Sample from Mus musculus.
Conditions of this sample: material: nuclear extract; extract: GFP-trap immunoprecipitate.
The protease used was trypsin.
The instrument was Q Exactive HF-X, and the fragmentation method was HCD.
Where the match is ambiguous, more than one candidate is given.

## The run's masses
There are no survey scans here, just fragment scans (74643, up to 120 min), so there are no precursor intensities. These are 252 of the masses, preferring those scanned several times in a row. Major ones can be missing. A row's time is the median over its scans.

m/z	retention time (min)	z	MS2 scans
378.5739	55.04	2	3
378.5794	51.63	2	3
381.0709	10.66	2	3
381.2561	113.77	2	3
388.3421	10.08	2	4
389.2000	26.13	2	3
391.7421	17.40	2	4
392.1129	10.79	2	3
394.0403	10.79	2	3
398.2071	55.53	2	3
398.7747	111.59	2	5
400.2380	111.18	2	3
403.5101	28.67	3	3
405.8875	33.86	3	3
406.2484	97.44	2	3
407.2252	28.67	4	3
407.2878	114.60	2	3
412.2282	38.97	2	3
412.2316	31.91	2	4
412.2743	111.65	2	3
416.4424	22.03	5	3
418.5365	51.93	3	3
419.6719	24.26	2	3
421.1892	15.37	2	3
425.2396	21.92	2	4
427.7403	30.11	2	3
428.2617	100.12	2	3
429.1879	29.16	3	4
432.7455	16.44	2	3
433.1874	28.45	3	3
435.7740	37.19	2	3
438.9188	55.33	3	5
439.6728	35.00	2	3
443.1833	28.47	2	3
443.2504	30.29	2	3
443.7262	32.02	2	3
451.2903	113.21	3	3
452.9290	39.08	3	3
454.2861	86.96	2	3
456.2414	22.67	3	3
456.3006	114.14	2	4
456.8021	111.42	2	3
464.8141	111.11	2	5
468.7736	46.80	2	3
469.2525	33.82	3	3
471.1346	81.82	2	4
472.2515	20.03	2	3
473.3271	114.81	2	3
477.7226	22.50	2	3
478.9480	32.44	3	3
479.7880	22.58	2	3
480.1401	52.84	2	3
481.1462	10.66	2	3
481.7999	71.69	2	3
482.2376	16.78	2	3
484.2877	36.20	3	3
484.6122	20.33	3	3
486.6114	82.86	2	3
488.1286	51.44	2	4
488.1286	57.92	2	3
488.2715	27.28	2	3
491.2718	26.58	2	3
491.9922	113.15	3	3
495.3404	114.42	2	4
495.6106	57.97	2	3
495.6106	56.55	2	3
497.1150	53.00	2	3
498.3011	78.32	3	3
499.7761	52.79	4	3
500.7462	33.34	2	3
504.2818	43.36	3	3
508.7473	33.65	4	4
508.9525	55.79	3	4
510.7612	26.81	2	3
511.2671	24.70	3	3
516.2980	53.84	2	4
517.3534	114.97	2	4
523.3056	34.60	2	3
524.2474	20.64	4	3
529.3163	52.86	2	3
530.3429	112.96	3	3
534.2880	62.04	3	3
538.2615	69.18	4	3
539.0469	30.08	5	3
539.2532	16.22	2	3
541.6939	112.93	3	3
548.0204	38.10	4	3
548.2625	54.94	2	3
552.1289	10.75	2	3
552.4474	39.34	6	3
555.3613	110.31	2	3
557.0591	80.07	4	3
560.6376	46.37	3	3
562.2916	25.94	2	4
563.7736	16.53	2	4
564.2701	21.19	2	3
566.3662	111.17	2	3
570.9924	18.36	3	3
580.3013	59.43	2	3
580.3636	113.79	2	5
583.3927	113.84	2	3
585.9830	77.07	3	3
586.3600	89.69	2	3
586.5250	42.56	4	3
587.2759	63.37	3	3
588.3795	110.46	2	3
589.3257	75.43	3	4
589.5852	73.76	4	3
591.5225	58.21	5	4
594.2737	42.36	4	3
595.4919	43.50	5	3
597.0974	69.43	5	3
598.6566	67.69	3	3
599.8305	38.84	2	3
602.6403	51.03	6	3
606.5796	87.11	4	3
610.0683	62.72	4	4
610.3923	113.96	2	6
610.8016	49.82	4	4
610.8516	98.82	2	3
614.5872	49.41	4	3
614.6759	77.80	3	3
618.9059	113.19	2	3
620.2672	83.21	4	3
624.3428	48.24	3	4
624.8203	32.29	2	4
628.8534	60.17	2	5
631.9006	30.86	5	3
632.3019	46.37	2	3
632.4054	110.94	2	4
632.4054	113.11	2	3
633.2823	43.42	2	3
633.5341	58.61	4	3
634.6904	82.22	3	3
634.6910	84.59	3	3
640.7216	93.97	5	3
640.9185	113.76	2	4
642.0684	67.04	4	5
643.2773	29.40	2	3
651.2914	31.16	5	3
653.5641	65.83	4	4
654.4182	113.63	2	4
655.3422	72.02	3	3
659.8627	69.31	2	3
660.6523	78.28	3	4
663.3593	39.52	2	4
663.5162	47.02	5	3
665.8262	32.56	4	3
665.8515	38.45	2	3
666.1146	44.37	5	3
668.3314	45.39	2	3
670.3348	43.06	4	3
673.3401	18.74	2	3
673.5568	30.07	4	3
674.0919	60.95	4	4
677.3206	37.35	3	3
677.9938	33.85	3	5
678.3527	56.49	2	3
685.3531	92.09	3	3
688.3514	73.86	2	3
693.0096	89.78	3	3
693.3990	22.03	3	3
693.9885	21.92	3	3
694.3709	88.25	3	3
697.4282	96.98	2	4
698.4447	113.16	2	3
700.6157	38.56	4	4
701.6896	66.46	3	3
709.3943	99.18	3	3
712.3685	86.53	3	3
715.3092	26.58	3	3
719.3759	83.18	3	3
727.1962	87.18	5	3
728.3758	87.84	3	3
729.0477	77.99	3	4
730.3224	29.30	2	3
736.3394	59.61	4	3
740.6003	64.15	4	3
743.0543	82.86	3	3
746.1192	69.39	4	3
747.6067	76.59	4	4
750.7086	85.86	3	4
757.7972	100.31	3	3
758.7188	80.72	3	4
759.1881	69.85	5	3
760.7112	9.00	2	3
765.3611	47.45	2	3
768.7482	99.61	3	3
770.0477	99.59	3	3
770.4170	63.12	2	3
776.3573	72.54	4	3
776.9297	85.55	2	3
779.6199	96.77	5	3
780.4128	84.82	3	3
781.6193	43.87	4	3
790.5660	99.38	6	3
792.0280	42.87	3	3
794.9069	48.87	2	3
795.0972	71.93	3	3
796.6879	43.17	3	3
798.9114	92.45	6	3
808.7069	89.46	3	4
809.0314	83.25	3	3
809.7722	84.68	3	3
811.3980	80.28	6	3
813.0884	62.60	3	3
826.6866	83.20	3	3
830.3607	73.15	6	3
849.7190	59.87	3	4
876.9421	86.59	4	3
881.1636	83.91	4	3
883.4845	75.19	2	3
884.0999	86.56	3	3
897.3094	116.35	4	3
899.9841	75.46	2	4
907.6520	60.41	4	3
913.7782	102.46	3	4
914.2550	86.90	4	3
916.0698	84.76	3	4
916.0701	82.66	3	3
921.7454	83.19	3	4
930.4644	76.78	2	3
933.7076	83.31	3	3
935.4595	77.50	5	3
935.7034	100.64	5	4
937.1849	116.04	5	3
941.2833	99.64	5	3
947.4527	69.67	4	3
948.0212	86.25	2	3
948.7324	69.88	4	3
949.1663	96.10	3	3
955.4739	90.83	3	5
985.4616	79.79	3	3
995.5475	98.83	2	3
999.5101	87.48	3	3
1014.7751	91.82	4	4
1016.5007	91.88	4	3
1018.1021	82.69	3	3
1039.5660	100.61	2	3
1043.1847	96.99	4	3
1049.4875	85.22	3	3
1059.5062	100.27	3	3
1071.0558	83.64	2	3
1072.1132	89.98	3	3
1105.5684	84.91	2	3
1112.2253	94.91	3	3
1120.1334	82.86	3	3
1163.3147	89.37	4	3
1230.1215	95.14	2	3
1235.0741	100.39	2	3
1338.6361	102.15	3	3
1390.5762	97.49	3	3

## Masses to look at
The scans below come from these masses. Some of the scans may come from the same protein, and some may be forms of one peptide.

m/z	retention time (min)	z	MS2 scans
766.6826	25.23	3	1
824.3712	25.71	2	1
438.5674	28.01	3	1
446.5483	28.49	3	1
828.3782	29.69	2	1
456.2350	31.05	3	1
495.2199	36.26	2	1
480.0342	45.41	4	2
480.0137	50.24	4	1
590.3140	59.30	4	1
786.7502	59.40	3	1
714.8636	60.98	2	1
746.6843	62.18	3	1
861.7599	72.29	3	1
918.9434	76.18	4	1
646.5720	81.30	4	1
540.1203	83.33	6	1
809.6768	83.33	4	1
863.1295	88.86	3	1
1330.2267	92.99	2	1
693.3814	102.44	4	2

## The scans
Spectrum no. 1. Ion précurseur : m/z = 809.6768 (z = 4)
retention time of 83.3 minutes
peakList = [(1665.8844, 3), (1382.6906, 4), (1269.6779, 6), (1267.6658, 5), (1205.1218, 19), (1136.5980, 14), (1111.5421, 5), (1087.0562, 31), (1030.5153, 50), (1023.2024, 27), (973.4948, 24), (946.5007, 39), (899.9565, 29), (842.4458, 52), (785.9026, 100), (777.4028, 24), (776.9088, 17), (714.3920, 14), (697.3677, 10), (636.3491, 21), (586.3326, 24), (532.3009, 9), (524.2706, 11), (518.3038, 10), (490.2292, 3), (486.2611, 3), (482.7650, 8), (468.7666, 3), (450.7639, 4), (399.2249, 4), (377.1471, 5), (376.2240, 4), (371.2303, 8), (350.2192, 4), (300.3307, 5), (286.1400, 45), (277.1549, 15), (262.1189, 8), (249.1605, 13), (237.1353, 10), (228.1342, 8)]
Assignments: y7^2 = 450.7639, y10^2 +IEE = 636.3491, y13^2 +PSD = 785.9026, y13^3 = 524.2706, y14^2 +L = 842.4458, y15^2 +D = 899.9565, y16^2 +F = 973.4948, y17^2 +N = 1030.5153, y18^2 +I = 1087.0562, y19^2 +V = 1136.5980, y20^2 +H = 1205.1218, y24^3 = 946.5007, b3 +GLD = 286.1400, b4 +I = 399.2249, b5 +S = 486.2611, b9^2 = 482.7650, b10^2 +V = 532.3009, b14^2 = 776.9088, b15 +L = 1665.8844, a4 = 371.2303, internal IN = 228.1342, internal HV = 237.1353, internal NF = 262.1189, internal HVI = 350.2192, internal NFD = 377.1471, internal INFD = 490.2292
Top hit: GLDISNVKHVINFDLPSDIEEYVHRIGR
Confidence: 90%
From: ATP-dependent RNA helicase DDX3X (Ddx3x, Q62167) (or a close relative)

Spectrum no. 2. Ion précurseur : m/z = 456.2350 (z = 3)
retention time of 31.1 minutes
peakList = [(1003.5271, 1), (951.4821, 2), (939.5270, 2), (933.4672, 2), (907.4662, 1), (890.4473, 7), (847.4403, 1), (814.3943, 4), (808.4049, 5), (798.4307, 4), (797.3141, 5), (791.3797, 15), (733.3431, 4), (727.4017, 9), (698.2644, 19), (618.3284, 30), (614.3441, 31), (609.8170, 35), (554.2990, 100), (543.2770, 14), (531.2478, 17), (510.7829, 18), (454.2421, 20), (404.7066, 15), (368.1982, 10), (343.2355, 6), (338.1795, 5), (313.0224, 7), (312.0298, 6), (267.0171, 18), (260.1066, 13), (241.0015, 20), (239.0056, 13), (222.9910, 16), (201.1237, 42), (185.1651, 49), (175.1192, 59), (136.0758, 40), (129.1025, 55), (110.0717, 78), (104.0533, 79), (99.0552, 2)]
Assignments: y1 +R = 175.1192, y6 = 808.4049, y6^2 = 404.7066, y7 +V = 907.4662, y7^2 = 454.2421, y8^2 +I = 510.7829, y9^2 +S = 554.2990, y10^2 +Q = 618.3284, b2 +MQ = 260.1066, y6-NH3 = 791.3797, y7-NH3 = 890.4473, y8-NH3 = 1003.5271, y10-NH3^2 = 609.8170, internal SI = 201.1237, imm(M) = 104.0533, imm(Y) = 136.0758
Top hit: MQSIVYEANRR
Confidence: 99%
From: MORC family CW-type zinc finger protein 1 (Morc1, Q9WVL5)

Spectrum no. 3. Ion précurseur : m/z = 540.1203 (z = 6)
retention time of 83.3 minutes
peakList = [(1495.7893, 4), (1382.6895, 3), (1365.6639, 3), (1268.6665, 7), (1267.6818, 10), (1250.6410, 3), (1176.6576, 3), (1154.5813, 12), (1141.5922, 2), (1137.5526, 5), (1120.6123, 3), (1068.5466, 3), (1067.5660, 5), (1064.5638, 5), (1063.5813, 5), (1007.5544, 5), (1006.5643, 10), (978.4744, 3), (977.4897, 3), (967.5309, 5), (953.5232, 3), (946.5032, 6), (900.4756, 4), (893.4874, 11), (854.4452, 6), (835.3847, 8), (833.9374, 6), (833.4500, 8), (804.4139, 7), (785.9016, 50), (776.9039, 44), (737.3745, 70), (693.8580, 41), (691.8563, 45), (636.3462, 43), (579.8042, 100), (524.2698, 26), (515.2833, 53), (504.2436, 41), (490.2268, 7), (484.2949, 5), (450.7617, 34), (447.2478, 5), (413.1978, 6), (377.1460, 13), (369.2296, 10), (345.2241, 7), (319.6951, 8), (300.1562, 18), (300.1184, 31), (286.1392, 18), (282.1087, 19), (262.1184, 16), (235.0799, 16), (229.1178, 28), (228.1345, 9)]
The same neutral mass as scan 1, in a different charge state and at about the same time. Recurring here: that scan's b3, b14^2, y7^2, y10^2, y13^2 and y13^3.
Assignments: y3 +IGR = 345.2241, y5^2 +HR = 319.6951, y6^2 +V = 369.2296, y7^2 +Y = 450.7617, y8^2 +E = 515.2833, y9^2 +E = 579.8042, y10^2 +I = 636.3462, y11^2 +D = 693.8580, y12^2 +S = 737.3745, y13^2 +P = 785.9016, y13^3 = 524.2698, b3 +GLD = 286.1392, b10 = 1063.5813, b14^2 = 776.9039, b15^2 +L = 833.4500, y4-NH3 = 484.2949, y14-NH3^2 = 833.9374, internal IN = 228.1345, internal LD = 229.1178, internal NF = 262.1184, internal PSD-H2O = 282.1087, internal PSD = 300.1184, internal NFD = 377.1460, internal INFD = 490.2268
Top hit: GLDISNVKHVINFDLPSDIEEYVHRIGR
Confidence: 99%
From: ATP-dependent RNA helicase DDX3X (Ddx3x, Q62167) (or a close relative)

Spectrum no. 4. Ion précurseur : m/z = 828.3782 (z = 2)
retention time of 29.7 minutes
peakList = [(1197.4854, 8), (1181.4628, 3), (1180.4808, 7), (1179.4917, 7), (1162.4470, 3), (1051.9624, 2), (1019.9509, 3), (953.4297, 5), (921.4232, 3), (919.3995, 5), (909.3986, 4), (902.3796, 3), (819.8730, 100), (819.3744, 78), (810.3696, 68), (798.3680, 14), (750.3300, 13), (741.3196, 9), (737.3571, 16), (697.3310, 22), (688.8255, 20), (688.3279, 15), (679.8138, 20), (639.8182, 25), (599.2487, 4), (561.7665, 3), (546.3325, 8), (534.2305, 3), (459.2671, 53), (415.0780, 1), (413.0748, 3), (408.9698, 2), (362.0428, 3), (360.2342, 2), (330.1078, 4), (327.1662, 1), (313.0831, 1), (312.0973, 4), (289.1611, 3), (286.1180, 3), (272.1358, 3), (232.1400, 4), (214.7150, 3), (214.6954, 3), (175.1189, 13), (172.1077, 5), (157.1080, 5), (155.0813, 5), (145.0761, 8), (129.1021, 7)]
Assignments: y1 +R = 175.1189, y2 +G = 232.1400, y3 +G = 289.1611, y5 +GI = 459.2671, y7 +YD = 737.3571, y9 +GD = 909.3986, y11^2 +GR = 561.7665, y12^2 +R = 639.8182, y13^2 +D = 697.3310, b4 = 534.2305, b8 = 919.3995, b10 +YD = 1197.4854, b10^2 = 599.2487, b14^2 = 741.3196, y1-H2O = 157.1080, y3-NH3 = 272.1358, y13-H2O^2 = 688.3279, b8-NH3 = 902.3796, p-H2O^2 = 819.3744, p-NH3^2 = 819.8730, y13-H2O^2 isotope = 688.8255
Top hit: FDDRGRGDYDGIGGR
Confidence: 99%
From: ATP-dependent RNA helicase DDX3X (Ddx3x, Q62167)

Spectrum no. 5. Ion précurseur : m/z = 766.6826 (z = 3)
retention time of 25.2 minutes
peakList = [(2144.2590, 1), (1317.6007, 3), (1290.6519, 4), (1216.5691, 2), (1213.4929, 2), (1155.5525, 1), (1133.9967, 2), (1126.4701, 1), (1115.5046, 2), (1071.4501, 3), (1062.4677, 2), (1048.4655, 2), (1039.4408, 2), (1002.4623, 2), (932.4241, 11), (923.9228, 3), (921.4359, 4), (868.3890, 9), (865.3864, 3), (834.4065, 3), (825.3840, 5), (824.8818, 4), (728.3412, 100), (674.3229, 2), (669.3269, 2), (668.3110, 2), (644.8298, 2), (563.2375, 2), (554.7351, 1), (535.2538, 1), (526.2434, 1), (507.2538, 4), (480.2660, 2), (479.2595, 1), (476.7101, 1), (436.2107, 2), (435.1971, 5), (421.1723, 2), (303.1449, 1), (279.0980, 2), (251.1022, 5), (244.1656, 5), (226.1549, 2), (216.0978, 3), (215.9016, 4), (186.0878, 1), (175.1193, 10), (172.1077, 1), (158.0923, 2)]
Assignments: y1 +R = 175.1193, y4 +SSS = 436.2107, y5 +A = 507.2538, y17^2 = 824.8818, y18^2 +S = 868.3890, y19^2 +Q = 932.4241, y21^3 +YR = 728.3412, b2 +DY = 279.0980, b3 +R = 435.1971, b8 = 865.3864, b9^2 +S = 476.7101, b10 +S = 1039.4408, b11 +S = 1126.4701, b12 +S = 1213.4929, b21^2 = 1062.4677, y1-NH3 = 158.0923, y8-NH3 = 834.4065, y9-NH3 = 921.4359, y11-NH3 = 1155.5525, y19-NH3^2 = 923.9228, b11-H2O^2 = 554.7351, a2 = 251.1022, internal SGA = 216.0978, y17^2 isotope = 825.3840
Top hit: DYRQSSGASSSSFSSSR(me)ASSSR
Confidence: 85%
From: ATP-dependent RNA helicase DDX3X (Ddx3x, Q62167)

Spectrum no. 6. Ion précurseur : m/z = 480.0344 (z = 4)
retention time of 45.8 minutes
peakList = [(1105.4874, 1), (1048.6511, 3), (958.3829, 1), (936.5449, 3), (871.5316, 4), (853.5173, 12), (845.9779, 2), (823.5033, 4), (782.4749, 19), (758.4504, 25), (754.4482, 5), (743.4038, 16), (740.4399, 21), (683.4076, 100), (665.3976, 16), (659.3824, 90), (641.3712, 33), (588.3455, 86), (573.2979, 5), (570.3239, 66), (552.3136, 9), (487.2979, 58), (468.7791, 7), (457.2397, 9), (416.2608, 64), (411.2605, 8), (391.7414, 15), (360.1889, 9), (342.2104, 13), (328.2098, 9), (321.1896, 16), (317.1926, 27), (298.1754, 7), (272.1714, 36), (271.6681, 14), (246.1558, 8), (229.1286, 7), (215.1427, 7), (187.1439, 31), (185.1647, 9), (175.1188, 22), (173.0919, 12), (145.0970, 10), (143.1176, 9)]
Assignments: y3 +FYK = 457.2397, y4 +L = 570.3239, y5 +L = 683.4076, b4 = 342.2104, b8 = 754.4482, y4-H2O = 552.3136
Top hit: AAAKGNLKMVHILLFYK
Confidence: 90%
From: 26S proteasome non-ATPase regulatory subunit 10 (Psmd10, Q9Z2X2)
Another precursor seems to contribute: SGKSPILVATAVAAR, charge 3, m/z 480.96; its peaks: y1 = 175.1188, y2 = 246.1558, y3 = 317.1926, y4 = 416.2608, y5 = 487.2979, y6 = 588.3455, y7 = 659.3824, y8 = 758.4504, b8 = 782.4749, y9 = 871.5316

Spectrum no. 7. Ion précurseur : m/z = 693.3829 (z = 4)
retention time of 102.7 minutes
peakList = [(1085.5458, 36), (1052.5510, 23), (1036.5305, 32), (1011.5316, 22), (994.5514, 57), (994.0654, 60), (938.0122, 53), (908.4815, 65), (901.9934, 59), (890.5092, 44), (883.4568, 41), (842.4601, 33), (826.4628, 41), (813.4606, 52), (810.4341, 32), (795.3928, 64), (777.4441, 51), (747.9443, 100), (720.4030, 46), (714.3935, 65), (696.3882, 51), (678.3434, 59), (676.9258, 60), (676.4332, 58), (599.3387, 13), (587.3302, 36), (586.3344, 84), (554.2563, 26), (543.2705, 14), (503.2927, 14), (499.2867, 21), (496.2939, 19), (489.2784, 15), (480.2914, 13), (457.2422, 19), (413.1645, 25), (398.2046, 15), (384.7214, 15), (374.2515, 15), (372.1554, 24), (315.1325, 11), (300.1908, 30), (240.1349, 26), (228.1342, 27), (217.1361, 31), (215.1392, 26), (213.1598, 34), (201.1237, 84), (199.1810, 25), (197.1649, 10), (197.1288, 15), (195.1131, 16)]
Assignments: y3 +ARK = 374.2515, y4 +E = 503.2927, y6 +YE = 795.3928, y6^2 = 398.2046, y7 +I = 908.4815, y8 +Q = 1036.5305, y15^2 = 901.9934, y17^2 +LA = 994.0654, b3 +(pyro)-QYP = 372.1554, b5-H2O = 554.2563
Top hit: (pyro)-QYPISLVLAPTRELAVQIYEEARK
Confidence: 90%
From: ATP-dependent RNA helicase DDX3X (Ddx3x, Q62167) (or a close relative)

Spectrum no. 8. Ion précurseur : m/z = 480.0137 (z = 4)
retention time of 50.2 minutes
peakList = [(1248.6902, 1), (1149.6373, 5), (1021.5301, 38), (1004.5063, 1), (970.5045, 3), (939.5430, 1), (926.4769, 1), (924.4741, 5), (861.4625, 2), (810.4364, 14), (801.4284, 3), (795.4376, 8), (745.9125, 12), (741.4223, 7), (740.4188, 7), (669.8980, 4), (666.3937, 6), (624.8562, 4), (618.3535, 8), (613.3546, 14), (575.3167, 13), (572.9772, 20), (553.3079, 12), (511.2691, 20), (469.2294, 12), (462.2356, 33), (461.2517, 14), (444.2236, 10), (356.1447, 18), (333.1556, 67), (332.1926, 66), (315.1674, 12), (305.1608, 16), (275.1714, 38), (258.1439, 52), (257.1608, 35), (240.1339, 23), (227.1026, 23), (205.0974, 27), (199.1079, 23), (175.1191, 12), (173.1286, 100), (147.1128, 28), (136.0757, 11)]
Assignments: y1 +R = 175.1191, y4 +SKY = 553.3079, y5 +L = 666.3937, y6 +E = 795.4376, y7 +E = 924.4741, y8 +P = 1021.5301, y8^2 = 511.2691, y9 +K = 1149.6373, y9^2 = 575.3167, y10 +V = 1248.6902, y10^2 = 624.8562, y12^2 +EL = 745.9125, y13^2 +E = 810.4364, y14^3 +P = 572.9772, y8-NH3 = 1004.5063, y13-H2O^2 = 801.4284, a2 = 173.1286, internal PEE = 356.1447, internal PEEL = 469.2294, imm(Y) = 136.0757
Top hit: TVPEELVKPEELSKYR
Confidence: 99%
From: Pre-mRNA-processing factor 19 (Prpf19, Q99KP6)

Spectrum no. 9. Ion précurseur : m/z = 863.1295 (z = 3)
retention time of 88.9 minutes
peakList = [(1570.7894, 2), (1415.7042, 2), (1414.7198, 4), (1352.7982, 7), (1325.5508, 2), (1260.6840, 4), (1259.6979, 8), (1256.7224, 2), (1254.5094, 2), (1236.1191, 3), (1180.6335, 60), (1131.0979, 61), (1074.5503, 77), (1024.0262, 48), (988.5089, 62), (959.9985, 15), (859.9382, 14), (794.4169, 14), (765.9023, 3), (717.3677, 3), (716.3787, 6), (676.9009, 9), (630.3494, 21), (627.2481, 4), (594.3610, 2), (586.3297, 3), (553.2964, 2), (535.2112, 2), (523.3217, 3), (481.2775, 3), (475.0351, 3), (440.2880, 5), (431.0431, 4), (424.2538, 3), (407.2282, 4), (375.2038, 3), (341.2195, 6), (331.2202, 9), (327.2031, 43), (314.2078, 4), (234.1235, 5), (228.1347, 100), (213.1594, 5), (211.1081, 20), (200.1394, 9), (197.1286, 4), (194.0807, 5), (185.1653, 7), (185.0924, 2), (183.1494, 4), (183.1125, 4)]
Assignments: y2 +RR = 331.2202, y10 = 1259.6979, y10^2 = 630.3494, y12^2 +GD = 716.3787, y13^2 +V = 765.9023, y14^2 +G = 794.4169, y15^2 +M = 859.9382, y17^2 +SL = 959.9985, y18^2 +G = 988.5089, y19^2 +A = 1024.0262, y20^2 +T = 1074.5503, y21^2 +L = 1131.0979, y22^2 +V = 1180.6335, b2 +VQ = 228.1347, b3 +V = 327.2031, b4 +L = 440.2880, y12-NH3 = 1414.7198, b2-NH3 = 211.1081, b5-H2O = 523.3217, b6-H2O = 594.3610, a2 = 200.1394, internal VL-CO = 185.1653, internal VL = 213.1594, internal VLT = 314.2078, internal QVL = 341.2195
Top hit: VQVLTAGSLMGVGDMISQQLVERR
Confidence: 99%
From: Mitochondrial inner membrane protein Mpv17 (Mpv17, P19258)

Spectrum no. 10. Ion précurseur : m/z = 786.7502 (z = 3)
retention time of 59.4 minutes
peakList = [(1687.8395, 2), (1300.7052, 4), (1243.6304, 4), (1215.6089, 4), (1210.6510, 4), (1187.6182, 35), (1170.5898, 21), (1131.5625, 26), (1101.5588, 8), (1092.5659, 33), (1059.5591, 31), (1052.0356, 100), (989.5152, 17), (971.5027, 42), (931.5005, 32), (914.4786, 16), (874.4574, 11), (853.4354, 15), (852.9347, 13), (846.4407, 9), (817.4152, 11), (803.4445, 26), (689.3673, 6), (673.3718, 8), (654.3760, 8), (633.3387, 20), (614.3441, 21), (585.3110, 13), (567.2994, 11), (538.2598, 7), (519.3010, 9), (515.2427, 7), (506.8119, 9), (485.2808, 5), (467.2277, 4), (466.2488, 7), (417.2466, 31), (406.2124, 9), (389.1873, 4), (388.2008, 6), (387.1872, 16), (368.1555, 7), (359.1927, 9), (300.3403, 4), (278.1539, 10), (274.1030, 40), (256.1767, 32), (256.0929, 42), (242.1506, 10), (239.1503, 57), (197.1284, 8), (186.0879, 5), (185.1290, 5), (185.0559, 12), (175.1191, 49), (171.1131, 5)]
Assignments: y1 +R = 175.1191, y3 +LE = 417.2466, y10^2 = 614.3441, y15^2 = 852.9347, y19^2 = 1052.0356, b2 +VR = 256.1767, b5^2 +PCV = 278.1539, b6 +V = 654.3760, b8 +YG = 874.4574, b9^2 +G = 466.2488, b11 +AE = 1131.5625, b18^2 = 971.5027, b20^2 +LE = 1092.5659, y4-NH3 = 515.2427, y10-NH3 = 1210.6510, y15-NH3 = 1687.8395, b2-NH3 = 239.1503, internal IG = 171.1131, internal GQ = 186.0879, internal QI = 242.1506, y15^2 isotope = 853.4354
Top hit: VRPCVVYGGAEIGQQIRDLER
Confidence: 90%
From: ATP-dependent RNA helicase DDX3X (Ddx3x, Q62167)

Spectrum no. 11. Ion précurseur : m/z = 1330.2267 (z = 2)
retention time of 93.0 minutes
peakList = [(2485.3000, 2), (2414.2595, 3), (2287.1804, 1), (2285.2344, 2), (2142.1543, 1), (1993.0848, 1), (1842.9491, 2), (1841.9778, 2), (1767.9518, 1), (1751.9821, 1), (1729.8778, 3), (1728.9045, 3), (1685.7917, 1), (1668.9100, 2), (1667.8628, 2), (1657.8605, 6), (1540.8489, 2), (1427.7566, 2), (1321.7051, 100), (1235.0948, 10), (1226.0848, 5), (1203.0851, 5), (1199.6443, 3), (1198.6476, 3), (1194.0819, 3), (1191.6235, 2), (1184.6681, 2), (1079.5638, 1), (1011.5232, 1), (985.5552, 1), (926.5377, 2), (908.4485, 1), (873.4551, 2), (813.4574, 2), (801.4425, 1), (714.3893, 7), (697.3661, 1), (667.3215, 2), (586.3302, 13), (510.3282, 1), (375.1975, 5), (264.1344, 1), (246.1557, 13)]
Assignments: y2 +AR = 246.1557, y3 +E = 375.1975, y7 = 908.4485, y10 +LAV = 1191.6235, y15^2 = 873.4551, y21^2 = 1184.6681, b7 = 801.4425, b9 +LA = 985.5552, b16 = 1751.9821, b20 = 2285.2344, b21 +E = 2414.2595, b22 +A = 2485.3000, y14-NH3 = 1657.8605, y15-NH3 = 1728.9045, y16-NH3 = 1841.9778, b21-H2O^2 = 1198.6476, a2 = 264.1344, p-NH3^2 = 1321.7051
Top hit: QYPISLVLAPTRELAVQIYEEAR
Confidence: 90%
From: ATP-dependent RNA helicase DDX3X (Ddx3x, Q62167) (or a close relative)

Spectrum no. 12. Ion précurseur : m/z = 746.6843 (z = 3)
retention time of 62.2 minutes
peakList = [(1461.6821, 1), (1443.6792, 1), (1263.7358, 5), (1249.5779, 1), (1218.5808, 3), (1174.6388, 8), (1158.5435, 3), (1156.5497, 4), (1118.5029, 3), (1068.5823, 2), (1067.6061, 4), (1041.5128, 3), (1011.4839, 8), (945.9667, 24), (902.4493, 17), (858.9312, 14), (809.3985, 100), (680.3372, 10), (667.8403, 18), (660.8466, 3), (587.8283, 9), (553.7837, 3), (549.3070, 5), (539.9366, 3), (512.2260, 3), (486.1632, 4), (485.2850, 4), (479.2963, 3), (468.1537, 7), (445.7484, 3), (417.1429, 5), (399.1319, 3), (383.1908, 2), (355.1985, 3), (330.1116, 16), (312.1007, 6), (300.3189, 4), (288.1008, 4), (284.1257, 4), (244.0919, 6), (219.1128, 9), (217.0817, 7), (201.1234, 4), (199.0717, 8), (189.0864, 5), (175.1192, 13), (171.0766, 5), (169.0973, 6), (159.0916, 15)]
Assignments: y1 +R = 175.1192, y7^2 = 445.7484, y9^2 +TD = 553.7837, y11^2 +VE = 667.8403, y14^2 +PAD = 809.3985, y15^2 +V = 858.9312, y16^2 +S = 902.4493, y17^2 +S = 945.9667, y18^2 +M = 1011.4839, b2 +ES = 217.0817, y10-NH3 = 1218.5808, b2-H2O = 199.0717, b3-H2O = 330.1116, b4-H2O = 417.1429, a2 = 189.0864, internal PA = 169.0973, internal PAD = 284.1257, internal SVPA = 355.1985, internal VPAD = 383.1908
Top hit: ESMSSVPADVETDESVLMRR
Confidence: 90%
From: Histone RNA hairpin-binding protein (Slbp, P97440)

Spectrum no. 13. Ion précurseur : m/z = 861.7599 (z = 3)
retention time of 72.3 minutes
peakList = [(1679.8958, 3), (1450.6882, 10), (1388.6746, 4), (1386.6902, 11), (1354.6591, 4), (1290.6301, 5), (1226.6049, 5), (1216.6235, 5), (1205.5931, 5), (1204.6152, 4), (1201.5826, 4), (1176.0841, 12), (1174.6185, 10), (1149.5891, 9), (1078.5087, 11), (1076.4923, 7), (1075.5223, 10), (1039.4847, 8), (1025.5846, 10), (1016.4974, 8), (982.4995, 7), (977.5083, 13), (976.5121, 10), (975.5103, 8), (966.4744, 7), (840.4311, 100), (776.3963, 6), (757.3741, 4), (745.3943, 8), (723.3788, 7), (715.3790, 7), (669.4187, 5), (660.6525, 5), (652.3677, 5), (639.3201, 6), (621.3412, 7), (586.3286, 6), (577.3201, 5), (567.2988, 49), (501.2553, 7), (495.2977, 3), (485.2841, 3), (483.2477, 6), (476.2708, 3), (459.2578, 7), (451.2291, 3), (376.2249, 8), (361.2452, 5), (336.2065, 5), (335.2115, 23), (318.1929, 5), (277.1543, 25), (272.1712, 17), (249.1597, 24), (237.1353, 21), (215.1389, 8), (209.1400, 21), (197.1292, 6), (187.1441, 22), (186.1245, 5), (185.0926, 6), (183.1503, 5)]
Assignments: y5 = 669.4187, y5^2 = 335.2115, y9^2 = 567.2988, b2 +YL = 277.1543, b3 +V = 376.2249, b12 = 1450.6882, y17-NH3^2 = 1039.4847, b5-H2O = 586.3286, b12-CH4SO = 1386.6902, a2 = 249.1597, p-CH4SO^3 = 840.4311
Top hit: YLVLDEADRM(ox)LDMGFEPQIRR
Confidence: 90%
From: ATP-dependent RNA helicase DDX3X (Ddx3x, Q62167) (or a close relative)

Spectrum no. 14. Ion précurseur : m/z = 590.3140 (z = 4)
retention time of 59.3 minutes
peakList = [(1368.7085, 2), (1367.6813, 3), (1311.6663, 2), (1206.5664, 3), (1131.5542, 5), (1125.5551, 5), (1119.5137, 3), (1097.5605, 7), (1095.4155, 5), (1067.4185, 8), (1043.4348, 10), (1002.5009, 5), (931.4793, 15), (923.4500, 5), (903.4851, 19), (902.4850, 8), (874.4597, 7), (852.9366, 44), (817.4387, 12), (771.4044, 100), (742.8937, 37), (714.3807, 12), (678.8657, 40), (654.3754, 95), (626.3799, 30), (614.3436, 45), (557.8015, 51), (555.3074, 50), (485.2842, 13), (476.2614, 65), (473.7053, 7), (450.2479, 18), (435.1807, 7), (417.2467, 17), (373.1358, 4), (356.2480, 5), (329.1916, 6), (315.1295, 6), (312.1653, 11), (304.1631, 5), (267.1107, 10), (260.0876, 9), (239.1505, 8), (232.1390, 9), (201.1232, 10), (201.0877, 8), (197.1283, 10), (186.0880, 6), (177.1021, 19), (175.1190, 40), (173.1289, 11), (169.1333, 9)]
The same neutral mass as scan 10, in a different charge state and at about the same time. The peaks in common include that scan's b6, b8, b11, y1, y3, y10^2 and y15^2.
Assignments: y1 +R = 175.1190, y2 +E = 304.1631, y3 +L = 417.2467, y9^2 = 557.8015, y10^2 +I = 614.3436, y11^2 +E = 678.8657, y12^2 +A = 714.3807, y13^2 +G = 742.8937, y14^2 +G = 771.4044, y15^2 +Y = 852.9366, b5 = 555.3074, b6 +V = 654.3754, b7 +Y = 817.4387, b8 +G = 874.4597, b9 +G = 931.4793, b11 +AE = 1131.5542, y9-NH3 = 1097.5605, b2-NH3 = 239.1505, a6 = 626.3799, a9 = 903.4851, internal GQ = 186.0880, internal AE = 201.0877, internal GGAE = 315.1295
Top hit: VRPCVVYGGAEIGQQIRDLER
Confidence: 99%
From: ATP-dependent RNA helicase DDX3X (Ddx3x, Q62167)

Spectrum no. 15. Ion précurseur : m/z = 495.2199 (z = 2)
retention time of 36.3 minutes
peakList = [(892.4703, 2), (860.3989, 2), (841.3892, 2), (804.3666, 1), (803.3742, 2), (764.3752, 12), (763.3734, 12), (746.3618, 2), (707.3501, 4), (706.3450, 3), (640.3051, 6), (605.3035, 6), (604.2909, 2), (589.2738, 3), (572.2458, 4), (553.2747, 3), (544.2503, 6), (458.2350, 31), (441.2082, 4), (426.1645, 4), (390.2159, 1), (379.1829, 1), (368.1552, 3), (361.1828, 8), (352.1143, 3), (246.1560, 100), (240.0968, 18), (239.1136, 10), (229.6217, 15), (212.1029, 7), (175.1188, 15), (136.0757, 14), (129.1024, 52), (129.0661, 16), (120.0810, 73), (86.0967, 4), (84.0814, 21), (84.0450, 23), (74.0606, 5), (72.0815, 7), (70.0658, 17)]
Assignments: y1 +R = 175.1188, y5 = 553.2747, y6 +S = 640.3051, y7 +Y = 803.3742, imm(F) = 120.0810, imm(Y) = 136.0757
Top hit: DAYSSFGSR
Confidence: 95%
From: ATP-dependent RNA helicase DDX3X (Ddx3x, Q62167) (or a close relative)
Another precursor seems to contribute: QQEGFKGTFPDAR, charge 3, m/z 494.24; its peaks: y2 = 246.1560, y3 = 361.1828, y4 = 458.2350, y5 = 605.3035, y7 = 763.3734

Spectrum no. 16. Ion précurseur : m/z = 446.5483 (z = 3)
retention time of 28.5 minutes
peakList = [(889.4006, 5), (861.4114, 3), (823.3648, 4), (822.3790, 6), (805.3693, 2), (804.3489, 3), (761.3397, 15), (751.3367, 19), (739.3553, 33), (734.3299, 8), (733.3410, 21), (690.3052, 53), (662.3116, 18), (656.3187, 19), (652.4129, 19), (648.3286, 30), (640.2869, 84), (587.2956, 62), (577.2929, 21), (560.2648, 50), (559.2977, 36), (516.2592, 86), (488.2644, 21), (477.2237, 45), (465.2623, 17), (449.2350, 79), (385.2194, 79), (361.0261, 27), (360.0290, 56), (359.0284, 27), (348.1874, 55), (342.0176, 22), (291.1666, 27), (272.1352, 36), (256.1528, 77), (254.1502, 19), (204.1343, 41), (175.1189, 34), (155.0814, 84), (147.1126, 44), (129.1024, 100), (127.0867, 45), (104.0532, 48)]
Assignments: y1 +K = 147.1126, y2 +G = 204.1343, y3 +S = 291.1666, y4 +G = 348.1874, y5 +T = 449.2350, y6 +Q = 577.2929, y7 +A = 648.3286, y8 +C = 751.3367, y9 +A = 822.3790, b2 +RD = 272.1352, b3 +L = 385.2194, b4 +M = 516.2592, b5 +A = 587.2956, b6 +C = 690.3052, b7 +A = 761.3397, b8 +Q = 889.4006, y1-H2O = 129.1024, y6-NH3 = 560.2648, a4 = 488.2644, a5 = 559.2977, a6 = 662.3116, a8 = 861.4114, imm(M) = 104.0532
Top hit: RDLMACAQTGSGK
Confidence: 99%
From: ATP-dependent RNA helicase DDX3X (Ddx3x, Q62167) (or a close relative)

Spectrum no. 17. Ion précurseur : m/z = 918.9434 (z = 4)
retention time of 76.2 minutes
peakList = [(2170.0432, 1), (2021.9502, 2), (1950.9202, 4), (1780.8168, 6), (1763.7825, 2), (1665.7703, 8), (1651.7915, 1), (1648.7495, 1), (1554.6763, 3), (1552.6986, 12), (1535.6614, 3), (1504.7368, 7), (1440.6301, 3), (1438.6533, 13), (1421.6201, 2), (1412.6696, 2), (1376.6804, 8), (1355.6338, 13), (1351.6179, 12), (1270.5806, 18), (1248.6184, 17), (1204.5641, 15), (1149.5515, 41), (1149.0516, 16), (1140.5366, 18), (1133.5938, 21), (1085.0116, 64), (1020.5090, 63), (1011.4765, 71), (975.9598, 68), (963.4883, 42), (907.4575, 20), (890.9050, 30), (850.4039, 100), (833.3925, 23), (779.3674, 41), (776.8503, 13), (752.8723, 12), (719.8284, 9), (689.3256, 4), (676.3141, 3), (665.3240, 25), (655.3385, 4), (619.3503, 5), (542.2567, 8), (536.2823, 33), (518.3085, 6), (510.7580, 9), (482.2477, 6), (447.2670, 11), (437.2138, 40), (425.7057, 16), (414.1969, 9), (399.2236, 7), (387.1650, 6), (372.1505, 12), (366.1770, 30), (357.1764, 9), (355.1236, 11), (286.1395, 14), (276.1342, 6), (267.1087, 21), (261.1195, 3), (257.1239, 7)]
Assignments: y4 = 447.2670, y5 +A = 518.3085, y6 +T = 619.3503, y10 = 907.4575, y12 +NQ = 1149.5515, y14 +SD = 1351.6179, y14^2 = 676.3141, y15 +S = 1438.6533, y15^2 = 719.8284, y16 +N = 1552.6986, y16^2 = 776.8503, y17 +L = 1665.7703, y17^2 = 833.3925, y18 +D = 1780.8168, y18^2 = 890.9050, y20 +GL = 1950.9202, y20^2 = 975.9598, y21 +A = 2021.9502, y21^2 = 1011.4765, y22^2 +F = 1085.0116, y25^2 +DQQ = 1270.5806, y27^2 +GL = 1355.6338, b2 +(ac)-SH = 267.1087, b3 +V = 366.1770, b4 +A = 437.2138, b5 +V = 536.2823, b6 +E = 665.3240, b7 +N = 779.3674, b8 +A = 850.4039, b8^2 = 425.7057, b9 +L = 963.4883, b9^2 = 482.2477, b10 +G = 1020.5090, b10^2 = 510.7580, b11 +L = 1133.5938, b12 +D = 1248.6184, b13 +Q = 1376.6804, b14 +Q = 1504.7368, b14^2 = 752.8723, b15 +F = 1651.7915, y15-NH3 = 1421.6201, y16-NH3 = 1535.6614, y17-NH3 = 1648.7495, y18-NH3 = 1763.7825, y23-NH3^2 = 1140.5366, y24-NH3^2 = 1204.5641, internal QQ = 257.1239, internal QF = 276.1342, internal GLD = 286.1395, internal LDQ = 357.1764, internal DQQ = 372.1505, internal NQSG = 387.1650, internal VAVE = 399.2236, internal AVEN = 414.1969
Top hit: (ac)-SHVAVENALGLDQQFAGLDLNSSDNQSGGSTASKGR
Confidence: 99%
From: ATP-dependent RNA helicase DDX3X (Ddx3x, Q62167)

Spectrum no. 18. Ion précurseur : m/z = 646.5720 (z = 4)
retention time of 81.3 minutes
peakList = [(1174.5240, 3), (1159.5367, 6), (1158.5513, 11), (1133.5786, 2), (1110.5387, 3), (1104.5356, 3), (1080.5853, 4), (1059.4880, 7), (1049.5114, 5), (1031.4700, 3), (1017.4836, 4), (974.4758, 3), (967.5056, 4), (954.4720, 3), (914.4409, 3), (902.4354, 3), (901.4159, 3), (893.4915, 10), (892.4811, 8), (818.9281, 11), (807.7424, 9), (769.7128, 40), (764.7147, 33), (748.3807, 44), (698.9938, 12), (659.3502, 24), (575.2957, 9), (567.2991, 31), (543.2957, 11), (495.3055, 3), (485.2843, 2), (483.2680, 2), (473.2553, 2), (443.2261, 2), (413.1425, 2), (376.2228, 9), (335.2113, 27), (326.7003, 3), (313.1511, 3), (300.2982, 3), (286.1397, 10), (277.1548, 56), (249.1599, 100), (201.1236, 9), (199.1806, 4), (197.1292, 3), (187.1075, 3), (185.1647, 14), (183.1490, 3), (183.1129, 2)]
Same neutral mass as scan 13, in a different charge state, but 9 min later. Recurring here: that scan's b2, b3, y5^2 and y9^2.
Assignments: y5^2 = 335.2113, y9 = 1133.5786, y9^2 = 567.2991, y17^3 = 698.9938, y18^2 +L = 1104.5356, y19^3 +V = 769.7128, b2 +YL = 277.1548, b3 +V = 376.2228, y5-NH3^2 = 326.7003, a2 = 249.1599, internal PQIR = 495.3055
Top hit: YLVLDEADRM(ox)LDMGFEPQIRR
Confidence: 65%
Competing matches: YLVLDEADRMLDM(ox)GFEPQIRR (prob. 25%)
From: ATP-dependent RNA helicase DDX3X (Ddx3x, Q62167) (or a close relative)

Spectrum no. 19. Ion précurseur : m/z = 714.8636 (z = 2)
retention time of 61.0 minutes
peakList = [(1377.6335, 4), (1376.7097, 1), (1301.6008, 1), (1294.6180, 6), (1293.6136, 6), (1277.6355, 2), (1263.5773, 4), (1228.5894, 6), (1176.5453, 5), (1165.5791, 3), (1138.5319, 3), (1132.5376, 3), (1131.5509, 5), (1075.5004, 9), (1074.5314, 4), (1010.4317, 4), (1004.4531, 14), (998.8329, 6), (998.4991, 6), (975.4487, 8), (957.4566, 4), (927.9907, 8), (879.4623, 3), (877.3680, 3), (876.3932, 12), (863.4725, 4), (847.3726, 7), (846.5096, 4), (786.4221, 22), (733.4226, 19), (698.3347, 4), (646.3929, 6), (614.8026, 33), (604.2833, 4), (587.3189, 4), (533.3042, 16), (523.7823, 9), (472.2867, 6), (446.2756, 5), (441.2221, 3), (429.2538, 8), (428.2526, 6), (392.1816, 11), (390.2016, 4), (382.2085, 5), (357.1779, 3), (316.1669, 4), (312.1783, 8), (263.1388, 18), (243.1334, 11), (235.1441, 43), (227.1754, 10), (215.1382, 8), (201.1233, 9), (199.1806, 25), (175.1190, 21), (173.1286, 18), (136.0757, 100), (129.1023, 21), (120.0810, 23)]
Assignments: y1 +R = 175.1190, y4 +LSP = 472.2867, y5 +D = 587.3189, y8 +QME = 975.4487, y9 +V = 1074.5314, y10 +G = 1131.5509, y11 +P = 1228.5894, y11^2 = 614.8026, b2 +SL = 201.1233, y6-H2O = 698.3347, y8-H2O = 957.4566, a2 = 173.1286
Top hit: SLPGVQMEDLSPR
Confidence: 99%
From: MORC family CW-type zinc finger protein 1 (Morc1, Q9WVL5)
Another precursor seems to contribute: YVELFLNSTAGASGGAYEHR, charge 3, m/z 714.68; its peaks: b2 = 263.1388, y2 = 312.1783, b3 = 392.1816, y3 = 441.2221, y4 = 604.2833, y8 = 876.3932, b7 = 879.4623, y10 = 1004.4531, y12 = 1176.5453, y13 = 1263.5773

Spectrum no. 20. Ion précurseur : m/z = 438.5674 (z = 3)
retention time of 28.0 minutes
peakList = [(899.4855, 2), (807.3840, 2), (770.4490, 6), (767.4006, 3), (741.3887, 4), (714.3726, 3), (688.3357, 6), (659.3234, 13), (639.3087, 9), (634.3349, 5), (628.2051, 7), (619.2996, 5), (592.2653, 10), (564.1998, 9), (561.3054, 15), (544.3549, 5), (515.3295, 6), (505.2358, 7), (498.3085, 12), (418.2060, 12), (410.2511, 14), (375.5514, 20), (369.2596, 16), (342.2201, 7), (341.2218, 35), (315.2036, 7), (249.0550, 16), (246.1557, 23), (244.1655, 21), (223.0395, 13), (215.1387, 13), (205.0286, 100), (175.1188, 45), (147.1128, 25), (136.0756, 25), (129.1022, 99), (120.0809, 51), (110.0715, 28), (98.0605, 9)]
Assignments: y1 +K = 147.1128, y2 +P = 244.1655, y3 +P = 341.2218, y6 +DTM = 688.3357, b3 +RIV = 369.2596, b4 +E = 498.3085, b6 +QD = 741.3887, y1-H2O = 129.1022
Top hit: RIVEQDTMPPK
Confidence: 99%
From: ATP-dependent RNA helicase DDX3X (Ddx3x, Q62167) (or a close relative)

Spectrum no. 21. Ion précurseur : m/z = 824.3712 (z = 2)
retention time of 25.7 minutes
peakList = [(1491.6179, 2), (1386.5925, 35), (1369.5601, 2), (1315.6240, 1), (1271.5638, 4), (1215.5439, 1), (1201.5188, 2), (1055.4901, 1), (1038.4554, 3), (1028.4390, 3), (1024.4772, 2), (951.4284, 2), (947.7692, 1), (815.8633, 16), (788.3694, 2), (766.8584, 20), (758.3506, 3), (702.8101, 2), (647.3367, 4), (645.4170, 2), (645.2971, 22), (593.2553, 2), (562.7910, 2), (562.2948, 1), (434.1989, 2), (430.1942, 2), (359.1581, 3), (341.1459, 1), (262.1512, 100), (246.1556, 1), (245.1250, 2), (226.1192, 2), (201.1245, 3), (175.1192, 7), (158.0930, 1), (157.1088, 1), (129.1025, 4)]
Assignments: y1 +R = 175.1192, y2 +S = 262.1512, y4 +GD = 434.1989, y10 = 1055.4901, y12^2 +AY = 645.2971, y13^2 +D = 702.8101, y14^2 +K = 766.8584, b3 +DKD = 359.1581, b4 +A = 430.1942, b5 +Y = 593.2553, b12 = 1271.5638, b13 +D = 1386.5925, y1-H2O = 157.1088, y1-NH3 = 158.0930, y2-NH3 = 245.1250, y9-NH3 = 951.4284, y10-NH3 = 1038.4554, y11-NH3 = 1201.5188, y14-NH3^2 = 758.3506, b2-H2O = 226.1192, b3-H2O = 341.1459, b13-NH3 = 1369.5601, p-NH3^2 = 815.8633
Top hit: DKDAYSSFGSRGDSR
Confidence: 99%
From: ATP-dependent RNA helicase DDX3X (Ddx3x, Q62167)

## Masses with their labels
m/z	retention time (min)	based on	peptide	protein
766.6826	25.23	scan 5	DYRQSSGASSSSFSSSR(me)ASSSR	Ddx3x
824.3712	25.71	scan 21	DKDAYSSFGSRGDSR	Ddx3x
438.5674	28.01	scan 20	RIVEQDTMPPK	Ddx3x (or a close relative)
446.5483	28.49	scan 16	RDLMACAQTGSGK	Ddx3x (or a close relative)
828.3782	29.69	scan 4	FDDRGRGDYDGIGGR	Ddx3x
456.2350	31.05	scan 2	MQSIVYEANRR	Morc1
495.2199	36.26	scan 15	DAYSSFGSR	Ddx3x (or a close relative)
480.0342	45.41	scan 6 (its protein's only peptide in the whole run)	AAAKGNLKMVHILLFYK	Psmd10 (rests on one peptide)
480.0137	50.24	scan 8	TVPEELVKPEELSKYR	Prpf19
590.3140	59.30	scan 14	VRPCVVYGGAEIGQQIRDLER	Ddx3x
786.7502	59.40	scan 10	VRPCVVYGGAEIGQQIRDLER	Ddx3x
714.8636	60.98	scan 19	SLPGVQMEDLSPR	Morc1
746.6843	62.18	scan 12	ESMSSVPADVETDESVLMRR	Slbp
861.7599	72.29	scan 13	YLVLDEADRM(ox)LDMGFEPQIRR	Ddx3x (or a close relative)
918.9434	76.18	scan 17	(ac)-SHVAVENALGLDQQFAGLDLNSSDNQSGGSTASKGR	Ddx3x
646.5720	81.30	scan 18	YLVLDEADRM(ox)LDMGFEPQIRR (site uncertain)	Ddx3x (or a close relative)
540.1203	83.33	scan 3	GLDISNVKHVINFDLPSDIEEYVHRIGR	Ddx3x (or a close relative)
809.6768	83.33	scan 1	GLDISNVKHVINFDLPSDIEEYVHRIGR	Ddx3x (or a close relative)
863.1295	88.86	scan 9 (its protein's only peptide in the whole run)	VQVLTAGSLMGVGDMISQQLVERR	Mpv17 (rests on one peptide)
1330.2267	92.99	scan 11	QYPISLVLAPTRELAVQIYEEAR	Ddx3x (or a close relative)
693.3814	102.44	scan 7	(pyro)-QYPISLVLAPTRELAVQIYEEARK	Ddx3x (or a close relative)

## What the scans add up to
- Scans 1, 3, 4, 5, 7, 10, 11, 13, 14, 15, 16, 17, 18, 20 and 21: 12 peptides of ATP-dependent RNA helicase DDX3X (Ddx3x, Q62167). These scans cover residues 2-37, 65-79, 96-110, 218-230, 265-288, 295-315, 343-373, 504-531 and 601-622 of its 662 residues. 7 of the peptides could also come from a close relative.
- Scans 2 and 19: 2 peptides of MORC family CW-type zinc finger protein 1 (Morc1, Q9WVL5). These scans cover residues 753-765 and 867-877 of its 950 residues.